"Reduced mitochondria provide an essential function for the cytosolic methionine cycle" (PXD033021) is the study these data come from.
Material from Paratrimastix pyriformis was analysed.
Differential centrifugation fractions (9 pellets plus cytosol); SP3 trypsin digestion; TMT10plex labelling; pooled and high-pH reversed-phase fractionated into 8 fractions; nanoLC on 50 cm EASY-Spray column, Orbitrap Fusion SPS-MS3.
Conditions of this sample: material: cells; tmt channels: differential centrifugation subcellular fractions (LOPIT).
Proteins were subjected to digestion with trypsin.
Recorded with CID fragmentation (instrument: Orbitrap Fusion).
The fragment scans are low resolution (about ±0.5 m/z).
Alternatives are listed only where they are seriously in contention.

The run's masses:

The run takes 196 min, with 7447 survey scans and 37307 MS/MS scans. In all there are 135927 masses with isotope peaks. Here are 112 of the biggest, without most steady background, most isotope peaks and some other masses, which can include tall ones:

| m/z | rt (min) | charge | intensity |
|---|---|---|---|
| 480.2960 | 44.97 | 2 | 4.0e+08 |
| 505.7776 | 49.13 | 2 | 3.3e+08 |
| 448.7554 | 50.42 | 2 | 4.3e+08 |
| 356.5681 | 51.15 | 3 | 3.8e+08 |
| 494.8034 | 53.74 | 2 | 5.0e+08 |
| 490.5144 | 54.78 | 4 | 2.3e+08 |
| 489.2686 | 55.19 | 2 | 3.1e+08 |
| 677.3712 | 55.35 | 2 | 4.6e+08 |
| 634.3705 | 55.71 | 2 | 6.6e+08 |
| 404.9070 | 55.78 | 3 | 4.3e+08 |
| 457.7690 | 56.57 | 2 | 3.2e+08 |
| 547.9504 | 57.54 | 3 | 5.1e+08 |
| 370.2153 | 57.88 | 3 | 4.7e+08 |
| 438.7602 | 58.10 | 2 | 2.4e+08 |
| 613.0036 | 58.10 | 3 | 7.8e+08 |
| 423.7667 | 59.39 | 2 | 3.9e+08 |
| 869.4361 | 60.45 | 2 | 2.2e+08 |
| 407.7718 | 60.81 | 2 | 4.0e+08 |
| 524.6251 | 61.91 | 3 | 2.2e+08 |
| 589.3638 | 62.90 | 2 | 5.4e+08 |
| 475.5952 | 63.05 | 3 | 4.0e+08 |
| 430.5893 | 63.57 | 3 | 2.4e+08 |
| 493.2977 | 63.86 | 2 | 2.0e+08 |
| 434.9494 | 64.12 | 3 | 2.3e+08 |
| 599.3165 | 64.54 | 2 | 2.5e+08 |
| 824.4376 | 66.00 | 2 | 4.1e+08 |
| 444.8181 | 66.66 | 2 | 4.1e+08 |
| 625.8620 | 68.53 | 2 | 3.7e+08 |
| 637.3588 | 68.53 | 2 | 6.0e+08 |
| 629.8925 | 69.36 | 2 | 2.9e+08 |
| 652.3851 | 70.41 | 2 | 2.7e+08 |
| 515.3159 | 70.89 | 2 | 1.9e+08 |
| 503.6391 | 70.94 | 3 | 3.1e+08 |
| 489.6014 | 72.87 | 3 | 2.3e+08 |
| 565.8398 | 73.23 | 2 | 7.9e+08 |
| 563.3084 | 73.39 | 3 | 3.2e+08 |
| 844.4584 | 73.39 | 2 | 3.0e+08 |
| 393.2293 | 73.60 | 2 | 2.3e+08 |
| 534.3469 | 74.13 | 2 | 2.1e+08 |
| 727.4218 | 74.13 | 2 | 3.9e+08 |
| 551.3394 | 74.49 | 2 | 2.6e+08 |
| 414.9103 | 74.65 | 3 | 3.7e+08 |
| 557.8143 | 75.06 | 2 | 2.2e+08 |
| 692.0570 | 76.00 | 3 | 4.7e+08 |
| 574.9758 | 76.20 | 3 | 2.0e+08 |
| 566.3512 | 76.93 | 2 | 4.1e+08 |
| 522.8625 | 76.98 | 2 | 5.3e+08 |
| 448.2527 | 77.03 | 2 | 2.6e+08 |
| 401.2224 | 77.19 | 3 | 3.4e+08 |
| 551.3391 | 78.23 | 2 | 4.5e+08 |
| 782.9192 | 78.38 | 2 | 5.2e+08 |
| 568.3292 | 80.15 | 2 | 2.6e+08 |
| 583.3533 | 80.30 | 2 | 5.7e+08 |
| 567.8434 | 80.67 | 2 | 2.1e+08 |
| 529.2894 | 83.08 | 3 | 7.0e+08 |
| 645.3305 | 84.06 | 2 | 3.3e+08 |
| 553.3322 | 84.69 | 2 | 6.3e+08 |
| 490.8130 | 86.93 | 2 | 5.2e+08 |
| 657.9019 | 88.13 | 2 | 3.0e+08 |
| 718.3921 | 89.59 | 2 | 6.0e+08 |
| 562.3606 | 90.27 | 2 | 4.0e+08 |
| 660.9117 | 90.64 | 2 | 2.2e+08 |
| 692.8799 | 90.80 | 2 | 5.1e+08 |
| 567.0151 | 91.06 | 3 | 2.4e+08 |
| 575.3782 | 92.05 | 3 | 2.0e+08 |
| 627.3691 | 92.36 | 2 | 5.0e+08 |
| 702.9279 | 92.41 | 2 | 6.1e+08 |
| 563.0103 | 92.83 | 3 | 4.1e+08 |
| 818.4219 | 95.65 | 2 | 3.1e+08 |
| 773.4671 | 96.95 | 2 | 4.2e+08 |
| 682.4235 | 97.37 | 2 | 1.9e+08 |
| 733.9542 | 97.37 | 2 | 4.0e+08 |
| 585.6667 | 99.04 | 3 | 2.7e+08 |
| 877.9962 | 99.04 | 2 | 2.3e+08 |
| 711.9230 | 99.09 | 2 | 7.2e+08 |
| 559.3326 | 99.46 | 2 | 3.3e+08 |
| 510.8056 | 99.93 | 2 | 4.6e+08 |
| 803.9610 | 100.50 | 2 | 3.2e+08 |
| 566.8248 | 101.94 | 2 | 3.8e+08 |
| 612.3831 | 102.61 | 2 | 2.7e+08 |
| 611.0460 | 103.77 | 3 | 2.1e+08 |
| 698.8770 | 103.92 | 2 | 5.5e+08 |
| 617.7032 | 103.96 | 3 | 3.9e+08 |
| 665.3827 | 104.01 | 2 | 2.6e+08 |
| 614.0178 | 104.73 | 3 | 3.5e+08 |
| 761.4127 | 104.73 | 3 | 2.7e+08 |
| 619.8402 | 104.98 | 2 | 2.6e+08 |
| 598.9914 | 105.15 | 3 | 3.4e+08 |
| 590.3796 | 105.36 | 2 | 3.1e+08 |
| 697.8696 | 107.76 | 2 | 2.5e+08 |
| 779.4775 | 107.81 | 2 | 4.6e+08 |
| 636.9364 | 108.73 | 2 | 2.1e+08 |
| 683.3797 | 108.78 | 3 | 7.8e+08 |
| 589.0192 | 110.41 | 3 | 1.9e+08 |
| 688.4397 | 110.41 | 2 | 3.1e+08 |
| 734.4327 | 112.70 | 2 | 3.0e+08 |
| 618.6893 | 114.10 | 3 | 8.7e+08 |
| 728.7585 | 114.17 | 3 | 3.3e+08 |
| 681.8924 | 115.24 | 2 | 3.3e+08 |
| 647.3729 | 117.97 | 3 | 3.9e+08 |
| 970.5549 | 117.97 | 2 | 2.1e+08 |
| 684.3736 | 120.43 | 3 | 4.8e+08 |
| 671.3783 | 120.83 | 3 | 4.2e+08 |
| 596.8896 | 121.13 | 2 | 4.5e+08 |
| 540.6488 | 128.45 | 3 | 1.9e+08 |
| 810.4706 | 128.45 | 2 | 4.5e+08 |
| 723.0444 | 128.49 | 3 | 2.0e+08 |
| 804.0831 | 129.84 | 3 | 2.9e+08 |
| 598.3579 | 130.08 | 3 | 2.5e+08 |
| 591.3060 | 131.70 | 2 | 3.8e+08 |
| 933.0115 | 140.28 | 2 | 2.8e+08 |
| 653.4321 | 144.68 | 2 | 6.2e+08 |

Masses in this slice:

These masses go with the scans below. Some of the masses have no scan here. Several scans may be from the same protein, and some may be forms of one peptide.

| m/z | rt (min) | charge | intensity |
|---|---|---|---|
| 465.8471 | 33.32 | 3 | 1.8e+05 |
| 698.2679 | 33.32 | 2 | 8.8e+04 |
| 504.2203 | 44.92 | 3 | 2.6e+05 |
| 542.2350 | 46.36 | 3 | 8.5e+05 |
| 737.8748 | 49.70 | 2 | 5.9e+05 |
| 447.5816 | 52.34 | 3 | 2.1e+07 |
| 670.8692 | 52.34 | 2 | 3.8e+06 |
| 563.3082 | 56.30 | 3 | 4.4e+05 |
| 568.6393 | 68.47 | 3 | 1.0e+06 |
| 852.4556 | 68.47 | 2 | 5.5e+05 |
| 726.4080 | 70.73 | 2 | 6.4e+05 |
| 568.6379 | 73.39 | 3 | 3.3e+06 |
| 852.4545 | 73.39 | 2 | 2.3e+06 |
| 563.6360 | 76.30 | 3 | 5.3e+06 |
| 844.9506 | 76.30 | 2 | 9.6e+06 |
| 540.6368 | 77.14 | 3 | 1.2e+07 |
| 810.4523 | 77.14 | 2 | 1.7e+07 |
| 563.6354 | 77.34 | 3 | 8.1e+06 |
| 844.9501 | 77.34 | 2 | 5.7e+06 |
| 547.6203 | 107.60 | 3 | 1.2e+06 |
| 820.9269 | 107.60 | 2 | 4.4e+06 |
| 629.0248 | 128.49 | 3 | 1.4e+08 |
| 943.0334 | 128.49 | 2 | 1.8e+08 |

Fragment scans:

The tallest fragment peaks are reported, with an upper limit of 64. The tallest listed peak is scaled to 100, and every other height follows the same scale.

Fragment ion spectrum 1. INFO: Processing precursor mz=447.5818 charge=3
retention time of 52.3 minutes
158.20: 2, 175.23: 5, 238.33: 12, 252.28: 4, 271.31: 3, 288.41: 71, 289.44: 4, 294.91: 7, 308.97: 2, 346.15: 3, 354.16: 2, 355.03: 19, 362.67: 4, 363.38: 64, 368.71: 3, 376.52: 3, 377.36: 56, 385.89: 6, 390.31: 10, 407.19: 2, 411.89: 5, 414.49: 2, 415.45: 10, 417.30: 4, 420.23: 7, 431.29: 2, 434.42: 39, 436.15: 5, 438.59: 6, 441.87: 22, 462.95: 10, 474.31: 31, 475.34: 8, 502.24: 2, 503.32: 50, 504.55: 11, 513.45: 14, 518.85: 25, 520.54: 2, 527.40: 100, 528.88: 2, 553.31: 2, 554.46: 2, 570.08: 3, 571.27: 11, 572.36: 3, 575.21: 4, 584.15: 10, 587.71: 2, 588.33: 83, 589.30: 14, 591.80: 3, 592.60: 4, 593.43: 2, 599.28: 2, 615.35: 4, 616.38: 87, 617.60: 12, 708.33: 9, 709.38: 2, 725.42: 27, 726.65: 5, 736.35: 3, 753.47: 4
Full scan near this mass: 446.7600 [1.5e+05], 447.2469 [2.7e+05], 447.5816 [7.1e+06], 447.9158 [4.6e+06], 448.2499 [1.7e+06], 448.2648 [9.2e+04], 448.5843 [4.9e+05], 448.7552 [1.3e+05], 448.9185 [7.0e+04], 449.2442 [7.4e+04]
Peptide call: (+229.16)-C(+57.02)IIHNGELR (very high)
Source protein: NAD(P) transhydrogenase, mitochondrial (PAPYR_8461, B0F474)
What each peak is: 175.23: y1; 288.41: y2; 294.91: y5++; 363.38: y6++; 377.36: b4++; 390.31: b1; 417.30: y3; 434.42: b5++; 441.87: prec-H2O+++; 462.95: b6++; 474.31: y4; 503.32: b2; 527.40: b7++; 584.15: b8++; 588.33: y5; 589.30: y5 iso1; 616.38: b3; 725.42: y6; 753.47: b4

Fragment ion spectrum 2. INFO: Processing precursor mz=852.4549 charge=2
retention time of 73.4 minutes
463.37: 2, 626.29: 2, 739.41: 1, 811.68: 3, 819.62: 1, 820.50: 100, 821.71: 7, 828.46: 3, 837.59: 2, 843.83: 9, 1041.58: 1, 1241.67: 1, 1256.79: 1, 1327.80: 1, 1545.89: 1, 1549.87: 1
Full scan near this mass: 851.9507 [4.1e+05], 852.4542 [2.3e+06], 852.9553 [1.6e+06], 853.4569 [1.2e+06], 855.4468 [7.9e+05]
Peptide call: (+229.16)-M(+15.99)ASQSSQLYSK(+229.16) (very high)
Source protein: NAD(P) transhydrogenase, mitochondrial (PAPYR_8461, B0F474)
What each peak is: 463.37: y2; 820.50: b6-NH3; 837.59: b6; 843.83: prec-H2O++; 1241.67: b9

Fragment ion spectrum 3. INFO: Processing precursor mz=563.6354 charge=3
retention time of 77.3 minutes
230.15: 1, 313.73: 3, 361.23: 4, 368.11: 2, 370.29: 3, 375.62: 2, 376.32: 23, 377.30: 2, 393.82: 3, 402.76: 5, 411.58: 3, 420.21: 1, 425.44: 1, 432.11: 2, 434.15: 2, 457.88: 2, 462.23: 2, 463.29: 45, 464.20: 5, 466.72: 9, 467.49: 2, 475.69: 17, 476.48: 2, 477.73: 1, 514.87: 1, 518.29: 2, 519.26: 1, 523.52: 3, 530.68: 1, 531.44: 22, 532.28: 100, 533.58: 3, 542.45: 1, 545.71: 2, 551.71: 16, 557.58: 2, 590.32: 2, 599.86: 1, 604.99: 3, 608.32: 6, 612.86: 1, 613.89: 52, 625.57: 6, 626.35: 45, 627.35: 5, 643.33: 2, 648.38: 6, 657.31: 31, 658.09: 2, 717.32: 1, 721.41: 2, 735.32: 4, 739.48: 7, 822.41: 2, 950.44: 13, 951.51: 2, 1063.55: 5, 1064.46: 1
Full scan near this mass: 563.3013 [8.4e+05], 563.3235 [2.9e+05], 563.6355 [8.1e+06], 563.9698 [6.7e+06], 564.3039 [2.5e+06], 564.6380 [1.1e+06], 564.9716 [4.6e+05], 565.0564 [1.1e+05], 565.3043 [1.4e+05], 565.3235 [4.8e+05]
Peptide call: (+229.16)-MASQ(+0.98)SSQLYSK(+229.16) (very high)
Source protein: NAD(P) transhydrogenase, mitochondrial (PAPYR_8461, B0F474)
What each peak is: 313.73: y3++; 361.23: b1; 370.29: y4++; 376.32: y1; 377.30: y1 iso1; 402.76: b6-H2O++; 463.29: y2; 464.20: y2 iso1; 466.72: b7-H2O++; 475.69: b7++; 532.28: b8++; 604.99: b9-H2O++; 608.32: y3-H2O; 613.89: b9++; 626.35: y3; 627.35: y3 iso1; 648.38: b4; 657.31: b10++; 721.41: y4-H2O; 735.32: b5; 739.48: y4; 822.41: b6; 950.44: b7; 951.51: b7 iso1; 1063.55: b8; 1064.46: b8 iso1

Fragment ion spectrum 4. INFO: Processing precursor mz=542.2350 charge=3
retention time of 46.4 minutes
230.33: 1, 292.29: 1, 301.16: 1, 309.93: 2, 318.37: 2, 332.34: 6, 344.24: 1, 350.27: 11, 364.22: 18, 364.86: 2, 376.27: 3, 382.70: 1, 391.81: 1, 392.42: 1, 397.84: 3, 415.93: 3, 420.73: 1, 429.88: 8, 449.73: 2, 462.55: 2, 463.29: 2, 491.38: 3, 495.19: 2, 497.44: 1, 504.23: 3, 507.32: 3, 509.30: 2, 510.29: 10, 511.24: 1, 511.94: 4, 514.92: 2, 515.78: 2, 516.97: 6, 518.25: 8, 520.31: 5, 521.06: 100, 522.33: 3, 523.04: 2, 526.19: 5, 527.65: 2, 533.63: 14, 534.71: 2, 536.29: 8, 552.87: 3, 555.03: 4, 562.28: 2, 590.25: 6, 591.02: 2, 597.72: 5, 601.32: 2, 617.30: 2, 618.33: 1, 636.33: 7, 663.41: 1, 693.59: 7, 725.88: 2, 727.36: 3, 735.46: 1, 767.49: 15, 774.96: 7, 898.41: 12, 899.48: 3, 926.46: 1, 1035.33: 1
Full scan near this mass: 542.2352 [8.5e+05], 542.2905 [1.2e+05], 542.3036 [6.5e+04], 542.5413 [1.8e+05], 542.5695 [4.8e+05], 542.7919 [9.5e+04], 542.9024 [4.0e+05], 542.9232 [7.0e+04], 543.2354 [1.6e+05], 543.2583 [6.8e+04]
Peptide call: (+229.16)-NM(+15.99)VHMMDEC(+57.02)GR (very high)
Source protein: NAD(P) transhydrogenase, mitochondrial (PAPYR_8461, B0F474)
What each peak is: 364.22: b4++; 429.88: b5++; 491.38: b2; 495.19: b6++; 504.23: y4-NH3; 518.25: y8++; 521.06: y4; 536.29: prec-H2O+++; 552.87: b7++; 590.25: b3; 636.33: y5; 727.36: b4; 767.49: y6; 898.41: y7; 899.48: y7 iso1

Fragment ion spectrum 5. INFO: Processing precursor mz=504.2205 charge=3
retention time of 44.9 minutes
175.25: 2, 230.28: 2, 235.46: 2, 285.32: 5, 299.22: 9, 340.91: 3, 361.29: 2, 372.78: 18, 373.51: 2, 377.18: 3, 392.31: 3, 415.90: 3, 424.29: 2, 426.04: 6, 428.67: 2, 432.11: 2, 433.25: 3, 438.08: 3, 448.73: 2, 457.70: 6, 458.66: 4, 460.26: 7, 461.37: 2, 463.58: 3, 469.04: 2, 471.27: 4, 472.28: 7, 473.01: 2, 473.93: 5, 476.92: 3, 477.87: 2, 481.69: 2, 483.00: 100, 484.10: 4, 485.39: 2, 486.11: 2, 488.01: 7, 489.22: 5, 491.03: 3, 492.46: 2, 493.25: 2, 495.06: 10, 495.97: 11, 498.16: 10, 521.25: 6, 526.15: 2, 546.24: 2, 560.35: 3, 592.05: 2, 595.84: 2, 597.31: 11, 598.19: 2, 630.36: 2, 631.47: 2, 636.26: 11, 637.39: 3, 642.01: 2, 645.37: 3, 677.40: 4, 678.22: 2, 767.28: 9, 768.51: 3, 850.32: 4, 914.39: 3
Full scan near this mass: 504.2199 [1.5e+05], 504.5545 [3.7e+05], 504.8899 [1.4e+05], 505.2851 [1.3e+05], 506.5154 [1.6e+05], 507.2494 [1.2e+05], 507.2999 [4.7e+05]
Against scan 4, this peptide measures about 114.04 Da lighter. The peaks in common include scan 4's y4, y5 and y6. Shifted by that mass, divided by the ion's charge: that scan's b5++ to 372.78 (b4++ here), b7++ to 495.97 (b6++ here).
Peptide call: (+229.16)-MVHM(+15.99)MDEC(+57.02)GR (very high)
Source protein: NAD(P) transhydrogenase, mitochondrial (PAPYR_8461, B0F474)
What each peak is: 299.22: b3++; 361.29: b1; 372.78: b4++; 392.31: y3; 457.70: y7++; 460.26: b2; 461.37: b2 iso1; 495.97: b6++; 498.16: prec-H2O+++; 521.25: y4; 560.35: b7++; 597.31: b3; 598.19: b3 iso1; 636.26: y5; 637.39: y5 iso1; 767.28: y6; 914.39: y7

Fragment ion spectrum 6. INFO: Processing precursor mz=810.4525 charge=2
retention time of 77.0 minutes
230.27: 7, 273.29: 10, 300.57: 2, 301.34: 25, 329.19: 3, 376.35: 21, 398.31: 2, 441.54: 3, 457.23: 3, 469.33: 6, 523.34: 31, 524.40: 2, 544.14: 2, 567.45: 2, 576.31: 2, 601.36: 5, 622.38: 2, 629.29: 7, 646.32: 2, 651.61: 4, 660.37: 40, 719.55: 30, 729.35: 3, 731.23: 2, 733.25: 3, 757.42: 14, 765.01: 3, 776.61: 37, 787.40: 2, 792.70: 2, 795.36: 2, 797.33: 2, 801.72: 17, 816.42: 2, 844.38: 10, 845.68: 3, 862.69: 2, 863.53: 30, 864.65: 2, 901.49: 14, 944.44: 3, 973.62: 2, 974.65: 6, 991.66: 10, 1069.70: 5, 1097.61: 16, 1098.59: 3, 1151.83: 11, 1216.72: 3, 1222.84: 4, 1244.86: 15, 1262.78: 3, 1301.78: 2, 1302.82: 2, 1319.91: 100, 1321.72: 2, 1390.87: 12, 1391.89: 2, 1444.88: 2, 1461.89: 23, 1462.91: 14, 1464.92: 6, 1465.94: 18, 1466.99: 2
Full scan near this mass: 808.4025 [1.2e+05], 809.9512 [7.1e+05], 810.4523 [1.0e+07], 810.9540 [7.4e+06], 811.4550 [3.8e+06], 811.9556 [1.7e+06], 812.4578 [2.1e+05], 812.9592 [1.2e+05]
Peptide call: (+229.16)-APAC(+57.02)QSGPVFK(+229.16) (very high)
Source protein: NAD(P) transhydrogenase, mitochondrial (PAPYR_8461, B0F474)
What each peak is: 273.29: a1; 301.34: b1; 376.35: y1; 398.31: b2; 441.54: a3; 469.33: b3; 523.34: y2; 524.40: y2 iso1; 576.31: y8++; 601.36: a4; 622.38: y3; 629.29: b4; 660.37: y10++; 719.55: y4; 757.42: b5; 776.61: y5; 801.72: prec-H2O++; 844.38: b6; 845.68: y6-H2O; 863.53: y6; 864.65: y6 iso1; 901.49: b7; 973.62: y7-H2O; 974.65: y7-NH3; 991.66: y7; 1069.70: a9; 1097.61: b9; 1098.59: b9 iso1; 1151.83: y8; 1216.72: a10; 1222.84: y9; 1244.86: b10; 1301.78: y10-H2O; 1319.91: y10

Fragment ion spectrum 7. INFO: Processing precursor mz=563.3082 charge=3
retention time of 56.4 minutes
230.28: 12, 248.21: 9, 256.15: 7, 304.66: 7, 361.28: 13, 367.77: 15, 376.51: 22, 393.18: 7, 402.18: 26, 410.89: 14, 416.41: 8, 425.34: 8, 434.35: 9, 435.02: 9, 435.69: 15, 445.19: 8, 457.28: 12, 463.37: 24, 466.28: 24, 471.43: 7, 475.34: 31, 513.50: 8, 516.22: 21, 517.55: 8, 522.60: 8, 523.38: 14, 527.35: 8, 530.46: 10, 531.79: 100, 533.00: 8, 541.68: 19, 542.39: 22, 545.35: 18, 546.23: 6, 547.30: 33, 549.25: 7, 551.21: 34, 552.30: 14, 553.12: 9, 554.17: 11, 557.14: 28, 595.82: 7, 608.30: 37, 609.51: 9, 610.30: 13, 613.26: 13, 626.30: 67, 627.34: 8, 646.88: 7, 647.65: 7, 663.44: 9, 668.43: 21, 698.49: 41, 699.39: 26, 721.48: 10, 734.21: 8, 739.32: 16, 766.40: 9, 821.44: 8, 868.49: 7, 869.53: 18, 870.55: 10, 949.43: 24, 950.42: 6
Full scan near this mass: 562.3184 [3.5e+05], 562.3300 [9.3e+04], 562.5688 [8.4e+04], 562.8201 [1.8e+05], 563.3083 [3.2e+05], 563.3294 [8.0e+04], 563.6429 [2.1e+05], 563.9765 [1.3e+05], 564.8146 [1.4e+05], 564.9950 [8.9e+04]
Against scan 3, this peptide measures about 0.98 Da lighter. Shared peaks include scan 3's b1, b7++, b8++, y2, y3 and y4.
Peptide call: (+229.16)-MASQSSQLYSK(+229.16) (very high)
Source protein: NAD(P) transhydrogenase, mitochondrial (PAPYR_8461, B0F474)
What each peak is: 361.28: b1; 367.77: b5++; 434.35: y5++; 445.19: y2-H2O; 463.37: y2; 475.34: b7++; 531.79: b8++; 608.30: y3-H2O; 613.26: b9++; 626.30: y3; 627.34: y3 iso1; 721.48: y4-H2O; 734.21: b5; 739.32: y4; 821.44: b6; 949.43: b7; 950.42: b7 iso1

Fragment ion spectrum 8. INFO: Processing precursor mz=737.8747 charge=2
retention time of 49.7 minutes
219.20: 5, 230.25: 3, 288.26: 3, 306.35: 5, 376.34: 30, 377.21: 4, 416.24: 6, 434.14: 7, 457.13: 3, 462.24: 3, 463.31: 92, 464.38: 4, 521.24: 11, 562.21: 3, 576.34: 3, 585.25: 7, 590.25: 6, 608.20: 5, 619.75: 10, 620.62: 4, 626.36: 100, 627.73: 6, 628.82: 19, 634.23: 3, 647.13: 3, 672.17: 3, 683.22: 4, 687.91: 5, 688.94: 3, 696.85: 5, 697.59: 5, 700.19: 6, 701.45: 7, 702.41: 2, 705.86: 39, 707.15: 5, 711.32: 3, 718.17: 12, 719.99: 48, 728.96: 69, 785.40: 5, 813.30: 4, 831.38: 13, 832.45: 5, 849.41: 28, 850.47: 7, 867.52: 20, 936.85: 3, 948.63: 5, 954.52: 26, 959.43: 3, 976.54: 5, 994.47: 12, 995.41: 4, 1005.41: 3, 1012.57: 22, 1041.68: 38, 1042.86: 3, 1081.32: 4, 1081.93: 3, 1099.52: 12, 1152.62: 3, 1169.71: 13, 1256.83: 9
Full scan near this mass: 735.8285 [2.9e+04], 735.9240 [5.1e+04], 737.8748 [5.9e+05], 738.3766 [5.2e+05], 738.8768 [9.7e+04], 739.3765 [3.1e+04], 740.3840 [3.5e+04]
Relative to scan 2, the neutral mass is about 229.16 Da lighter. Shared peaks include scan 2's y2. Shifted by that mass: that scan's b6 to 608.20, b9 to 1012.57.
Peptide call: M(+15.99)ASQSSQLYSK(+229.16) (very high)
Source protein: NAD(P) transhydrogenase, mitochondrial (PAPYR_8461, B0F474)
What each peak is: 219.20: b2; 288.26: b3-H2O; 376.34: y1; 377.21: y1 iso1; 416.24: b4-H2O; 434.14: b4; 463.31: y2; 464.38: y2 iso1; 521.24: b5; 590.25: b6-H2O; 608.20: b6; 626.36: y3; 628.82: y9++; 718.17: b7-H2O; 728.96: prec-H2O++; 831.38: b8-H2O; 849.41: b8; 867.52: y5; 954.52: y6; 994.47: b9-H2O; 1012.57: b9; 1041.68: y7; 1042.86: y7 iso1; 1099.52: b10; 1152.62: y8-NH3; 1169.71: y8; 1256.83: y9

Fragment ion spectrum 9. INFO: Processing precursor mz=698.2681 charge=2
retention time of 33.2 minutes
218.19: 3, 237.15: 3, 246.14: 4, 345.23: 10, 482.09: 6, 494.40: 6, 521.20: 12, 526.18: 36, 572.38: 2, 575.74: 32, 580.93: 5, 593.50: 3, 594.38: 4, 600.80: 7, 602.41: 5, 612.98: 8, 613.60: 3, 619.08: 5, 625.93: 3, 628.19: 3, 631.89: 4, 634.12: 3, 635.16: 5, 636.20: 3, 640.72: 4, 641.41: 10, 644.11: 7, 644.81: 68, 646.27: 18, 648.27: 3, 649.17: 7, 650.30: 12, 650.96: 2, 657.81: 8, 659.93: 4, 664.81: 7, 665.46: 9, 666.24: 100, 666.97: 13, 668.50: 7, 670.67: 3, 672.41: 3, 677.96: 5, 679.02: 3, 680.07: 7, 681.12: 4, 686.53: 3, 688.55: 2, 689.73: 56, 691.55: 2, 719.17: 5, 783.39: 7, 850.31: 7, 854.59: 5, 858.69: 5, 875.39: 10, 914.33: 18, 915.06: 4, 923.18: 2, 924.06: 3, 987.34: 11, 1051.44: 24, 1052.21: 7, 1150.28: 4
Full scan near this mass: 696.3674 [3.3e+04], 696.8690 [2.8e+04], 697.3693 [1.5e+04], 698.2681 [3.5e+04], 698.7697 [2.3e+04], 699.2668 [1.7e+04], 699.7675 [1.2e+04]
Against scan 5, the neutral mass is about 115.12 Da lighter. The peaks in common include that scan's y4 and y7. Shifted by that mass: that scan's b1 to 246.14 (b2 here), b2 to 345.23 (b3 here).
Peptide call: NMVHMM(+15.99)DEC(+57.02)GR (high)
Source protein: NAD(P) transhydrogenase, mitochondrial (PAPYR_8461, B0F474)
What each peak is: 218.19: a2; 246.14: b2; 345.23: b3; 521.20: y4; 526.18: y8++; 575.74: y9++; 641.41: y10++; 689.73: prec-H2O++; 783.39: y6; 875.39: b7; 914.33: y7; 987.34: b8-NH3; 1051.44: y8

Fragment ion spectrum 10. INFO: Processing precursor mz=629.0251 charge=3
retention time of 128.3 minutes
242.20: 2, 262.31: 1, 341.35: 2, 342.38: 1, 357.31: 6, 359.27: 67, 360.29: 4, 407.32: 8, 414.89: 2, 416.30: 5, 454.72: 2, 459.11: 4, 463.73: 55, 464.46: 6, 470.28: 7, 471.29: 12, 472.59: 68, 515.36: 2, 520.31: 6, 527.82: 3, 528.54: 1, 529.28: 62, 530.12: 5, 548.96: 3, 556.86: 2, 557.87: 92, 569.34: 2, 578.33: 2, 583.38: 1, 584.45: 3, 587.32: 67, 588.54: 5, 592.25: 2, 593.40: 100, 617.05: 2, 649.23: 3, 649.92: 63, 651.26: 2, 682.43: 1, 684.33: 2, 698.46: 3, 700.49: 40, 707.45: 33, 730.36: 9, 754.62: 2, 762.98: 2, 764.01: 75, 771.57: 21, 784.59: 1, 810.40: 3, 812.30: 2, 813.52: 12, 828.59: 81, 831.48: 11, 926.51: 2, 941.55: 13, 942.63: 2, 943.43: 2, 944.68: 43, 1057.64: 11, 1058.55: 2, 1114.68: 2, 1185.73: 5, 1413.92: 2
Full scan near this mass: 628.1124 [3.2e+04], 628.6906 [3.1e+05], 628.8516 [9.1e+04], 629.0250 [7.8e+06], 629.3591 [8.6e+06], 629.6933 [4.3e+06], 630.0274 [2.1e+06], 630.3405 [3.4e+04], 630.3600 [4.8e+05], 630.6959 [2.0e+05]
Peptide call: (+229.16)-TQN(+0.98)GVTIIGAIDLPSR (high) / (+229.16)-TQ(+0.98)NGVTIIGAIDLPSR (very low)
Source protein: NAD(P) transhydrogenase, mitochondrial (PAPYR_8461, B0F474)
What each peak is for the first candidate: 359.27: y3; 360.29: y3 iso1; 471.29: y9++; 472.59: y4; 520.31: b8-H2O++; 527.82: y10++; 529.28: b8++; 548.96: b9-H2O++; 557.87: b9++; 578.33: y11++; 584.45: b10-H2O++; 587.32: y5; 593.40: b10++; 649.92: b11++; 698.46: b12-H2O++; 700.49: y6; 707.45: b12++; 730.36: b5; 764.01: b13++; 771.57: y7; 813.52: b6-H2O; 828.59: y8; 831.48: b6; 926.51: b7-H2O; 941.55: y9; 942.63: y9 iso1; 944.68: b7; 1057.64: b8; 1058.55: b8 iso1; 1114.68: b9; 1185.73: b10; 1413.92: b12

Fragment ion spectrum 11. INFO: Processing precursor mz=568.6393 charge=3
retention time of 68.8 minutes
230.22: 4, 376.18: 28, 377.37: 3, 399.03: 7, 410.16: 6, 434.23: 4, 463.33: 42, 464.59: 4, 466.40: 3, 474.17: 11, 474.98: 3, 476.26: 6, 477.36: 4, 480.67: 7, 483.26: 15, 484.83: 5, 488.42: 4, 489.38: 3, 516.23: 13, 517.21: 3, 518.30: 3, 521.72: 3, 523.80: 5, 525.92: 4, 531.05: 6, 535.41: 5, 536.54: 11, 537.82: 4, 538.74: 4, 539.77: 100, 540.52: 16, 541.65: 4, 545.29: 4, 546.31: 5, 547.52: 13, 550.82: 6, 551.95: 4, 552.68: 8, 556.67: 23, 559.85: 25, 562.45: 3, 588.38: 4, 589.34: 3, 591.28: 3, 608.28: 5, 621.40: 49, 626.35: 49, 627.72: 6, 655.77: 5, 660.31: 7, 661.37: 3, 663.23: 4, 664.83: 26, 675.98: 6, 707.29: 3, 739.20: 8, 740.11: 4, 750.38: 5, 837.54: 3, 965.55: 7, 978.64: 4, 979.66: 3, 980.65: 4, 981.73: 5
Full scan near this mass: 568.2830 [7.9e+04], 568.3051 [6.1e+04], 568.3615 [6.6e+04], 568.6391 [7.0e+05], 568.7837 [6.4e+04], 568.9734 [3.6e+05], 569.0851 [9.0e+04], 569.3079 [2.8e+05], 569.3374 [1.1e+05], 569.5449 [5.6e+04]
Compared with scan 8, the neutral mass is about 229.16 Da heavier. Recurring here: scan 8's y1, y2 and y3. Moved by the same mass: scan 8's b4 to 663.23, b5 to 750.38.
Peptide call: (+229.16)-M(+15.99)ASQSSQLYSK(+229.16) (very high)
Source protein: NAD(P) transhydrogenase, mitochondrial (PAPYR_8461, B0F474)
What each peak is: 376.18: y1; 434.23: y5++; 463.33: y2; 474.17: b7-H2O++; 483.26: b7++; 539.77: b8++; 621.40: b9++; 626.35: y3; 663.23: b4; 664.83: b10++ or y10++; 750.38: b5; 965.55: b7

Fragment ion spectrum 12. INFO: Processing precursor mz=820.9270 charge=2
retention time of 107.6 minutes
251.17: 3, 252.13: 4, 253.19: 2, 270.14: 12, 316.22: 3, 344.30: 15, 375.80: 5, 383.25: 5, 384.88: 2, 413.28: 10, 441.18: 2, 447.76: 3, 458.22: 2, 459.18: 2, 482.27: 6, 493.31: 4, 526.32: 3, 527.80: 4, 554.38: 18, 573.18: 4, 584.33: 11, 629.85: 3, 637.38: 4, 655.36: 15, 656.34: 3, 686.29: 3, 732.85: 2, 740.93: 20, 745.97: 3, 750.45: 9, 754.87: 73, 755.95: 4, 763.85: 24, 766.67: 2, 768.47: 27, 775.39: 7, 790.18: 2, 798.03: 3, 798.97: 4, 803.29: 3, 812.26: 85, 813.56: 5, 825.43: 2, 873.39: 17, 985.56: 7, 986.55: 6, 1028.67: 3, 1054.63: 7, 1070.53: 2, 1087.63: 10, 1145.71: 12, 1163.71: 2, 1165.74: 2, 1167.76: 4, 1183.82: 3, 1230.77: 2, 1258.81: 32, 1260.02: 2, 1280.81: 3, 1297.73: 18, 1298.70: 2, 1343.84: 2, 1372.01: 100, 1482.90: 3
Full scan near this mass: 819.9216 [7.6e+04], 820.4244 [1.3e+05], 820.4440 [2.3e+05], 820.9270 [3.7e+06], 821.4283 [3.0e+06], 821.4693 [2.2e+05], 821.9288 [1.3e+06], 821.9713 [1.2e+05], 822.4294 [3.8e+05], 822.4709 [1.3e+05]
Peptide call: (+229.16)-NPITIGC(+57.02)C(+57.02)IIHN (very high)
Source protein: NAD(P) transhydrogenase, mitochondrial (PAPYR_8461, B0F474)
What each peak is: 252.13: y2-H2O; 270.14: y2; 316.22: a1; 344.30: b1; 383.25: y3; 413.28: a2; 441.18: b2; 526.32: a3; 554.38: b3; 637.38: b4-H2O; 655.36: b4; 750.45: b5-H2O; 754.87: b11++; 768.47: b5; 812.26: prec-H2O++; 825.43: b6; 873.39: y7; 985.56: b7; 1070.53: y9-NH3; 1087.63: y9; 1145.71: b8; 1230.77: a9; 1258.81: b9; 1280.81: y11-NH3; 1297.73: y11; 1298.70: y11 iso1; 1343.84: a10; 1372.01: b10

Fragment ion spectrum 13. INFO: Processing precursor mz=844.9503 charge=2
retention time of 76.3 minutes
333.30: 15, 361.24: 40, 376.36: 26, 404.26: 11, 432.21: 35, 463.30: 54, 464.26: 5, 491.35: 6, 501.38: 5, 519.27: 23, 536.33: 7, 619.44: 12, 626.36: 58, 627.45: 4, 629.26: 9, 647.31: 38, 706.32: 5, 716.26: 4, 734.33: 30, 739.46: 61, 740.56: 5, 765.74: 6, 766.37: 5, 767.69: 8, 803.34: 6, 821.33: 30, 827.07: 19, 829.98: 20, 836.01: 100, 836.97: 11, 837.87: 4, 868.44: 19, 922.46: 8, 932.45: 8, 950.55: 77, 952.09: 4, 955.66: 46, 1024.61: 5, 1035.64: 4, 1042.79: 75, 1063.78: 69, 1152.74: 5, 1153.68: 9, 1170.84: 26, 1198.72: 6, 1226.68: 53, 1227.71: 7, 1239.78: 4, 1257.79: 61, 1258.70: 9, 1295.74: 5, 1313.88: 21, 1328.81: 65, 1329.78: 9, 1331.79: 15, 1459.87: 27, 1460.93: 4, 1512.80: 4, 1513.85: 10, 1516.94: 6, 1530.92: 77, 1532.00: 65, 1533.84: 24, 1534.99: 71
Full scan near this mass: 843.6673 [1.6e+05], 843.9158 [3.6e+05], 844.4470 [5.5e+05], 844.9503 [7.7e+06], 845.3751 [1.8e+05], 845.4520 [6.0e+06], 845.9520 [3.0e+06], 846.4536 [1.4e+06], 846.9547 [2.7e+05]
Same neutral mass as scan 3, in a different charge state. A modification may sit on another residue here, which would move the fragments between the two sites. Shared peaks include that scan's b1, b7, b8, y1, y2, y3 and y4.
Peptide call: (+229.16)-MASQSSQ(+0.98)LYSK(+229.16) (very high)
Source protein: NAD(P) transhydrogenase, mitochondrial (PAPYR_8461, B0F474)
What each peak is: 333.30: a1; 361.24: b1; 376.36: y1; 404.26: a2; 432.21: b2; 463.30: y2; 464.26: y2 iso1; 491.35: a3; 501.38: b3-H2O; 519.27: b3; 619.44: a4; 626.36: y3; 627.45: y3 iso1; 629.26: b4-H2O or y9++; 647.31: b4; 716.26: b5-H2O; 734.33: b5; 739.46: y4; 740.56: y4 iso1; 803.34: b6-H2O; 821.33: b6; 836.01: prec-H2O++; 868.44: y5; 922.46: a7; 932.45: b7-H2O; 950.55: b7; 955.66: y6; 1024.61: y7-H2O; 1035.64: a8; 1042.79: y7; 1063.78: b8; 1152.74: y8-H2O; 1153.68: y8-NH3; 1170.84: y8; 1198.72: a9; 1226.68: b9; 1227.71: b9 iso1; 1239.78: y9-H2O; 1257.79: y9; 1258.70: y9 iso1; 1295.74: b10-H2O; 1313.88: b10; 1328.81: y10; 1329.78: y10 iso1

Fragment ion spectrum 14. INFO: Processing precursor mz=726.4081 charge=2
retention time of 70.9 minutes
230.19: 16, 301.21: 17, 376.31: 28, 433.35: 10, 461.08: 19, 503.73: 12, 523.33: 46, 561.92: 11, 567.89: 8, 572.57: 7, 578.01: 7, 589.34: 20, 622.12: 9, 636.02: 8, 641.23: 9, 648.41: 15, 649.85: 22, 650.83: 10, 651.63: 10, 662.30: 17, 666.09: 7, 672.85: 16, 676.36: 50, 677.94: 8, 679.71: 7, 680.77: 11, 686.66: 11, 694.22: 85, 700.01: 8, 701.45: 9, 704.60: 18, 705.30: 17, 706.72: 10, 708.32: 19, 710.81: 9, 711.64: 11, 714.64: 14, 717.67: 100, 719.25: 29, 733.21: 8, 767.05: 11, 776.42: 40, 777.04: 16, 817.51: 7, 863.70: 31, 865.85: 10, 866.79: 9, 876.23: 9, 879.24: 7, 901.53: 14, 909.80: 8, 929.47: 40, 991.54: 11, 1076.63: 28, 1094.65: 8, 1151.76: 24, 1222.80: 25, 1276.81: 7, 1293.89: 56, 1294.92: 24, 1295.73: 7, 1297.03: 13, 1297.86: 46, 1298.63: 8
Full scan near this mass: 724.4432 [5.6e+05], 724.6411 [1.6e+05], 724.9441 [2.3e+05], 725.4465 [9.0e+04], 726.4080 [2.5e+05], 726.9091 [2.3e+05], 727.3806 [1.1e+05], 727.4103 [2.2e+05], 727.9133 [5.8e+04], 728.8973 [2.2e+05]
Compared with scan 6, this peptide measures about 168.09 Da lighter. Shared peaks include that scan's b1, y1, y2, y4, y5, y6, y7 and y8. Moved by the same mass: that scan's b4 to 461.08 (b2 here), b5 to 589.34 (b3 here), b6 to 676.36 (b4 here), b7 to 733.21 (b5 here), b9 to 929.47 (b7 here).
Peptide call: (+229.16)-AC(+57.02)QSGPVFK(+229.16) (very high)
Source protein: NAD(P) transhydrogenase, mitochondrial (PAPYR_8461, B0F474)
What each peak is: 301.21: b1; 376.31: y1; 433.35: a2; 461.08: b2; 523.33: y2; 589.34: b3; 676.36: b4; 717.67: prec-H2O++; 719.25: y4; 733.21: b5; 776.42: y5; 863.70: y6; 929.47: b7; 991.54: y7; 1076.63: b8; 1151.76: y8

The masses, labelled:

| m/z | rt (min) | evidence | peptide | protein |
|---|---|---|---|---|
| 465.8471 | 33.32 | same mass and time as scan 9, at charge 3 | NMVHMM(+15.99)DEC(+57.02)GR | NAD(P) transhydrogenase, mitochondrial (B0F474) |
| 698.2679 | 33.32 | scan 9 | NMVHMM(+15.99)DEC(+57.02)GR | NAD(P) transhydrogenase, mitochondrial (B0F474) |
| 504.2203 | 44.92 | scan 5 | (+229.16)-MVHM(+15.99)MDEC(+57.02)GR | NAD(P) transhydrogenase, mitochondrial (B0F474) |
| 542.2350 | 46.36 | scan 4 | (+229.16)-NM(+15.99)VHMMDEC(+57.02)GR | NAD(P) transhydrogenase, mitochondrial (B0F474) |
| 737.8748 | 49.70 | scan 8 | M(+15.99)ASQSSQLYSK(+229.16) | NAD(P) transhydrogenase, mitochondrial (B0F474) |
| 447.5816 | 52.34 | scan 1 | (+229.16)-C(+57.02)IIHNGELR | NAD(P) transhydrogenase, mitochondrial (B0F474) |
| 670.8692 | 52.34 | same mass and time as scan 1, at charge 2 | (+229.16)-C(+57.02)IIHNGELR | NAD(P) transhydrogenase, mitochondrial (B0F474) |
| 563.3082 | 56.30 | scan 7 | (+229.16)-MASQSSQLYSK(+229.16) | NAD(P) transhydrogenase, mitochondrial (B0F474) |
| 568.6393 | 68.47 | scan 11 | (+229.16)-M(+15.99)ASQSSQLYSK(+229.16) | NAD(P) transhydrogenase, mitochondrial (B0F474) |
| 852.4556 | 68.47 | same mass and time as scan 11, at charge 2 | (+229.16)-M(+15.99)ASQSSQLYSK(+229.16) | NAD(P) transhydrogenase, mitochondrial (B0F474) |
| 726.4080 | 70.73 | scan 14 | (+229.16)-AC(+57.02)QSGPVFK(+229.16) | NAD(P) transhydrogenase, mitochondrial (B0F474) |
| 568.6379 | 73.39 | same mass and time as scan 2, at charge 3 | (+229.16)-M(+15.99)ASQSSQLYSK(+229.16) | NAD(P) transhydrogenase, mitochondrial (B0F474) |
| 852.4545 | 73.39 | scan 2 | (+229.16)-M(+15.99)ASQSSQLYSK(+229.16) | NAD(P) transhydrogenase, mitochondrial (B0F474) |
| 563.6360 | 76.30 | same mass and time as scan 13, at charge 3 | (+229.16)-MASQSSQ(+0.98)LYSK(+229.16) | NAD(P) transhydrogenase, mitochondrial (B0F474) |
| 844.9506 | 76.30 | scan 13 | (+229.16)-MASQSSQ(+0.98)LYSK(+229.16) | NAD(P) transhydrogenase, mitochondrial (B0F474) |
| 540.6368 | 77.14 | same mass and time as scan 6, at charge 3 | (+229.16)-APAC(+57.02)QSGPVFK(+229.16) | NAD(P) transhydrogenase, mitochondrial (B0F474) |
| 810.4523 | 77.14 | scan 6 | (+229.16)-APAC(+57.02)QSGPVFK(+229.16) | NAD(P) transhydrogenase, mitochondrial (B0F474) |
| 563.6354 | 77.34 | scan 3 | (+229.16)-MASQ(+0.98)SSQLYSK(+229.16) | NAD(P) transhydrogenase, mitochondrial (B0F474) |
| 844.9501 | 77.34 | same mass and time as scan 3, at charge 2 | (+229.16)-MASQ(+0.98)SSQLYSK(+229.16) | NAD(P) transhydrogenase, mitochondrial (B0F474) |
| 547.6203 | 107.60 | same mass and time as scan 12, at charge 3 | (+229.16)-NPITIGC(+57.02)C(+57.02)IIHN | NAD(P) transhydrogenase, mitochondrial (B0F474) |
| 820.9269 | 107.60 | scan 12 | (+229.16)-NPITIGC(+57.02)C(+57.02)IIHN | NAD(P) transhydrogenase, mitochondrial (B0F474) |
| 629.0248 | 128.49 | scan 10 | (+229.16)-TQN(+0.98)GVTIIGAIDLPSR (site uncertain) | NAD(P) transhydrogenase, mitochondrial (B0F474) |
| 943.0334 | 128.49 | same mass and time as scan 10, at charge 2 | (+229.16)-TQN(+0.98)GVTIIGAIDLPSR (site uncertain) | NAD(P) transhydrogenase, mitochondrial (B0F474) |

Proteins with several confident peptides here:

- Scans 1, 2, 3, 4, 5, 6, 7, 8, 9, 10, 11, 12, 13 and 14: 8 peptides of NAD(P) transhydrogenase, mitochondrial (PAPYR_8461, B0F474). These scans cover residues 844-881, 892-907 and 1017-1027 of its 1151 residues.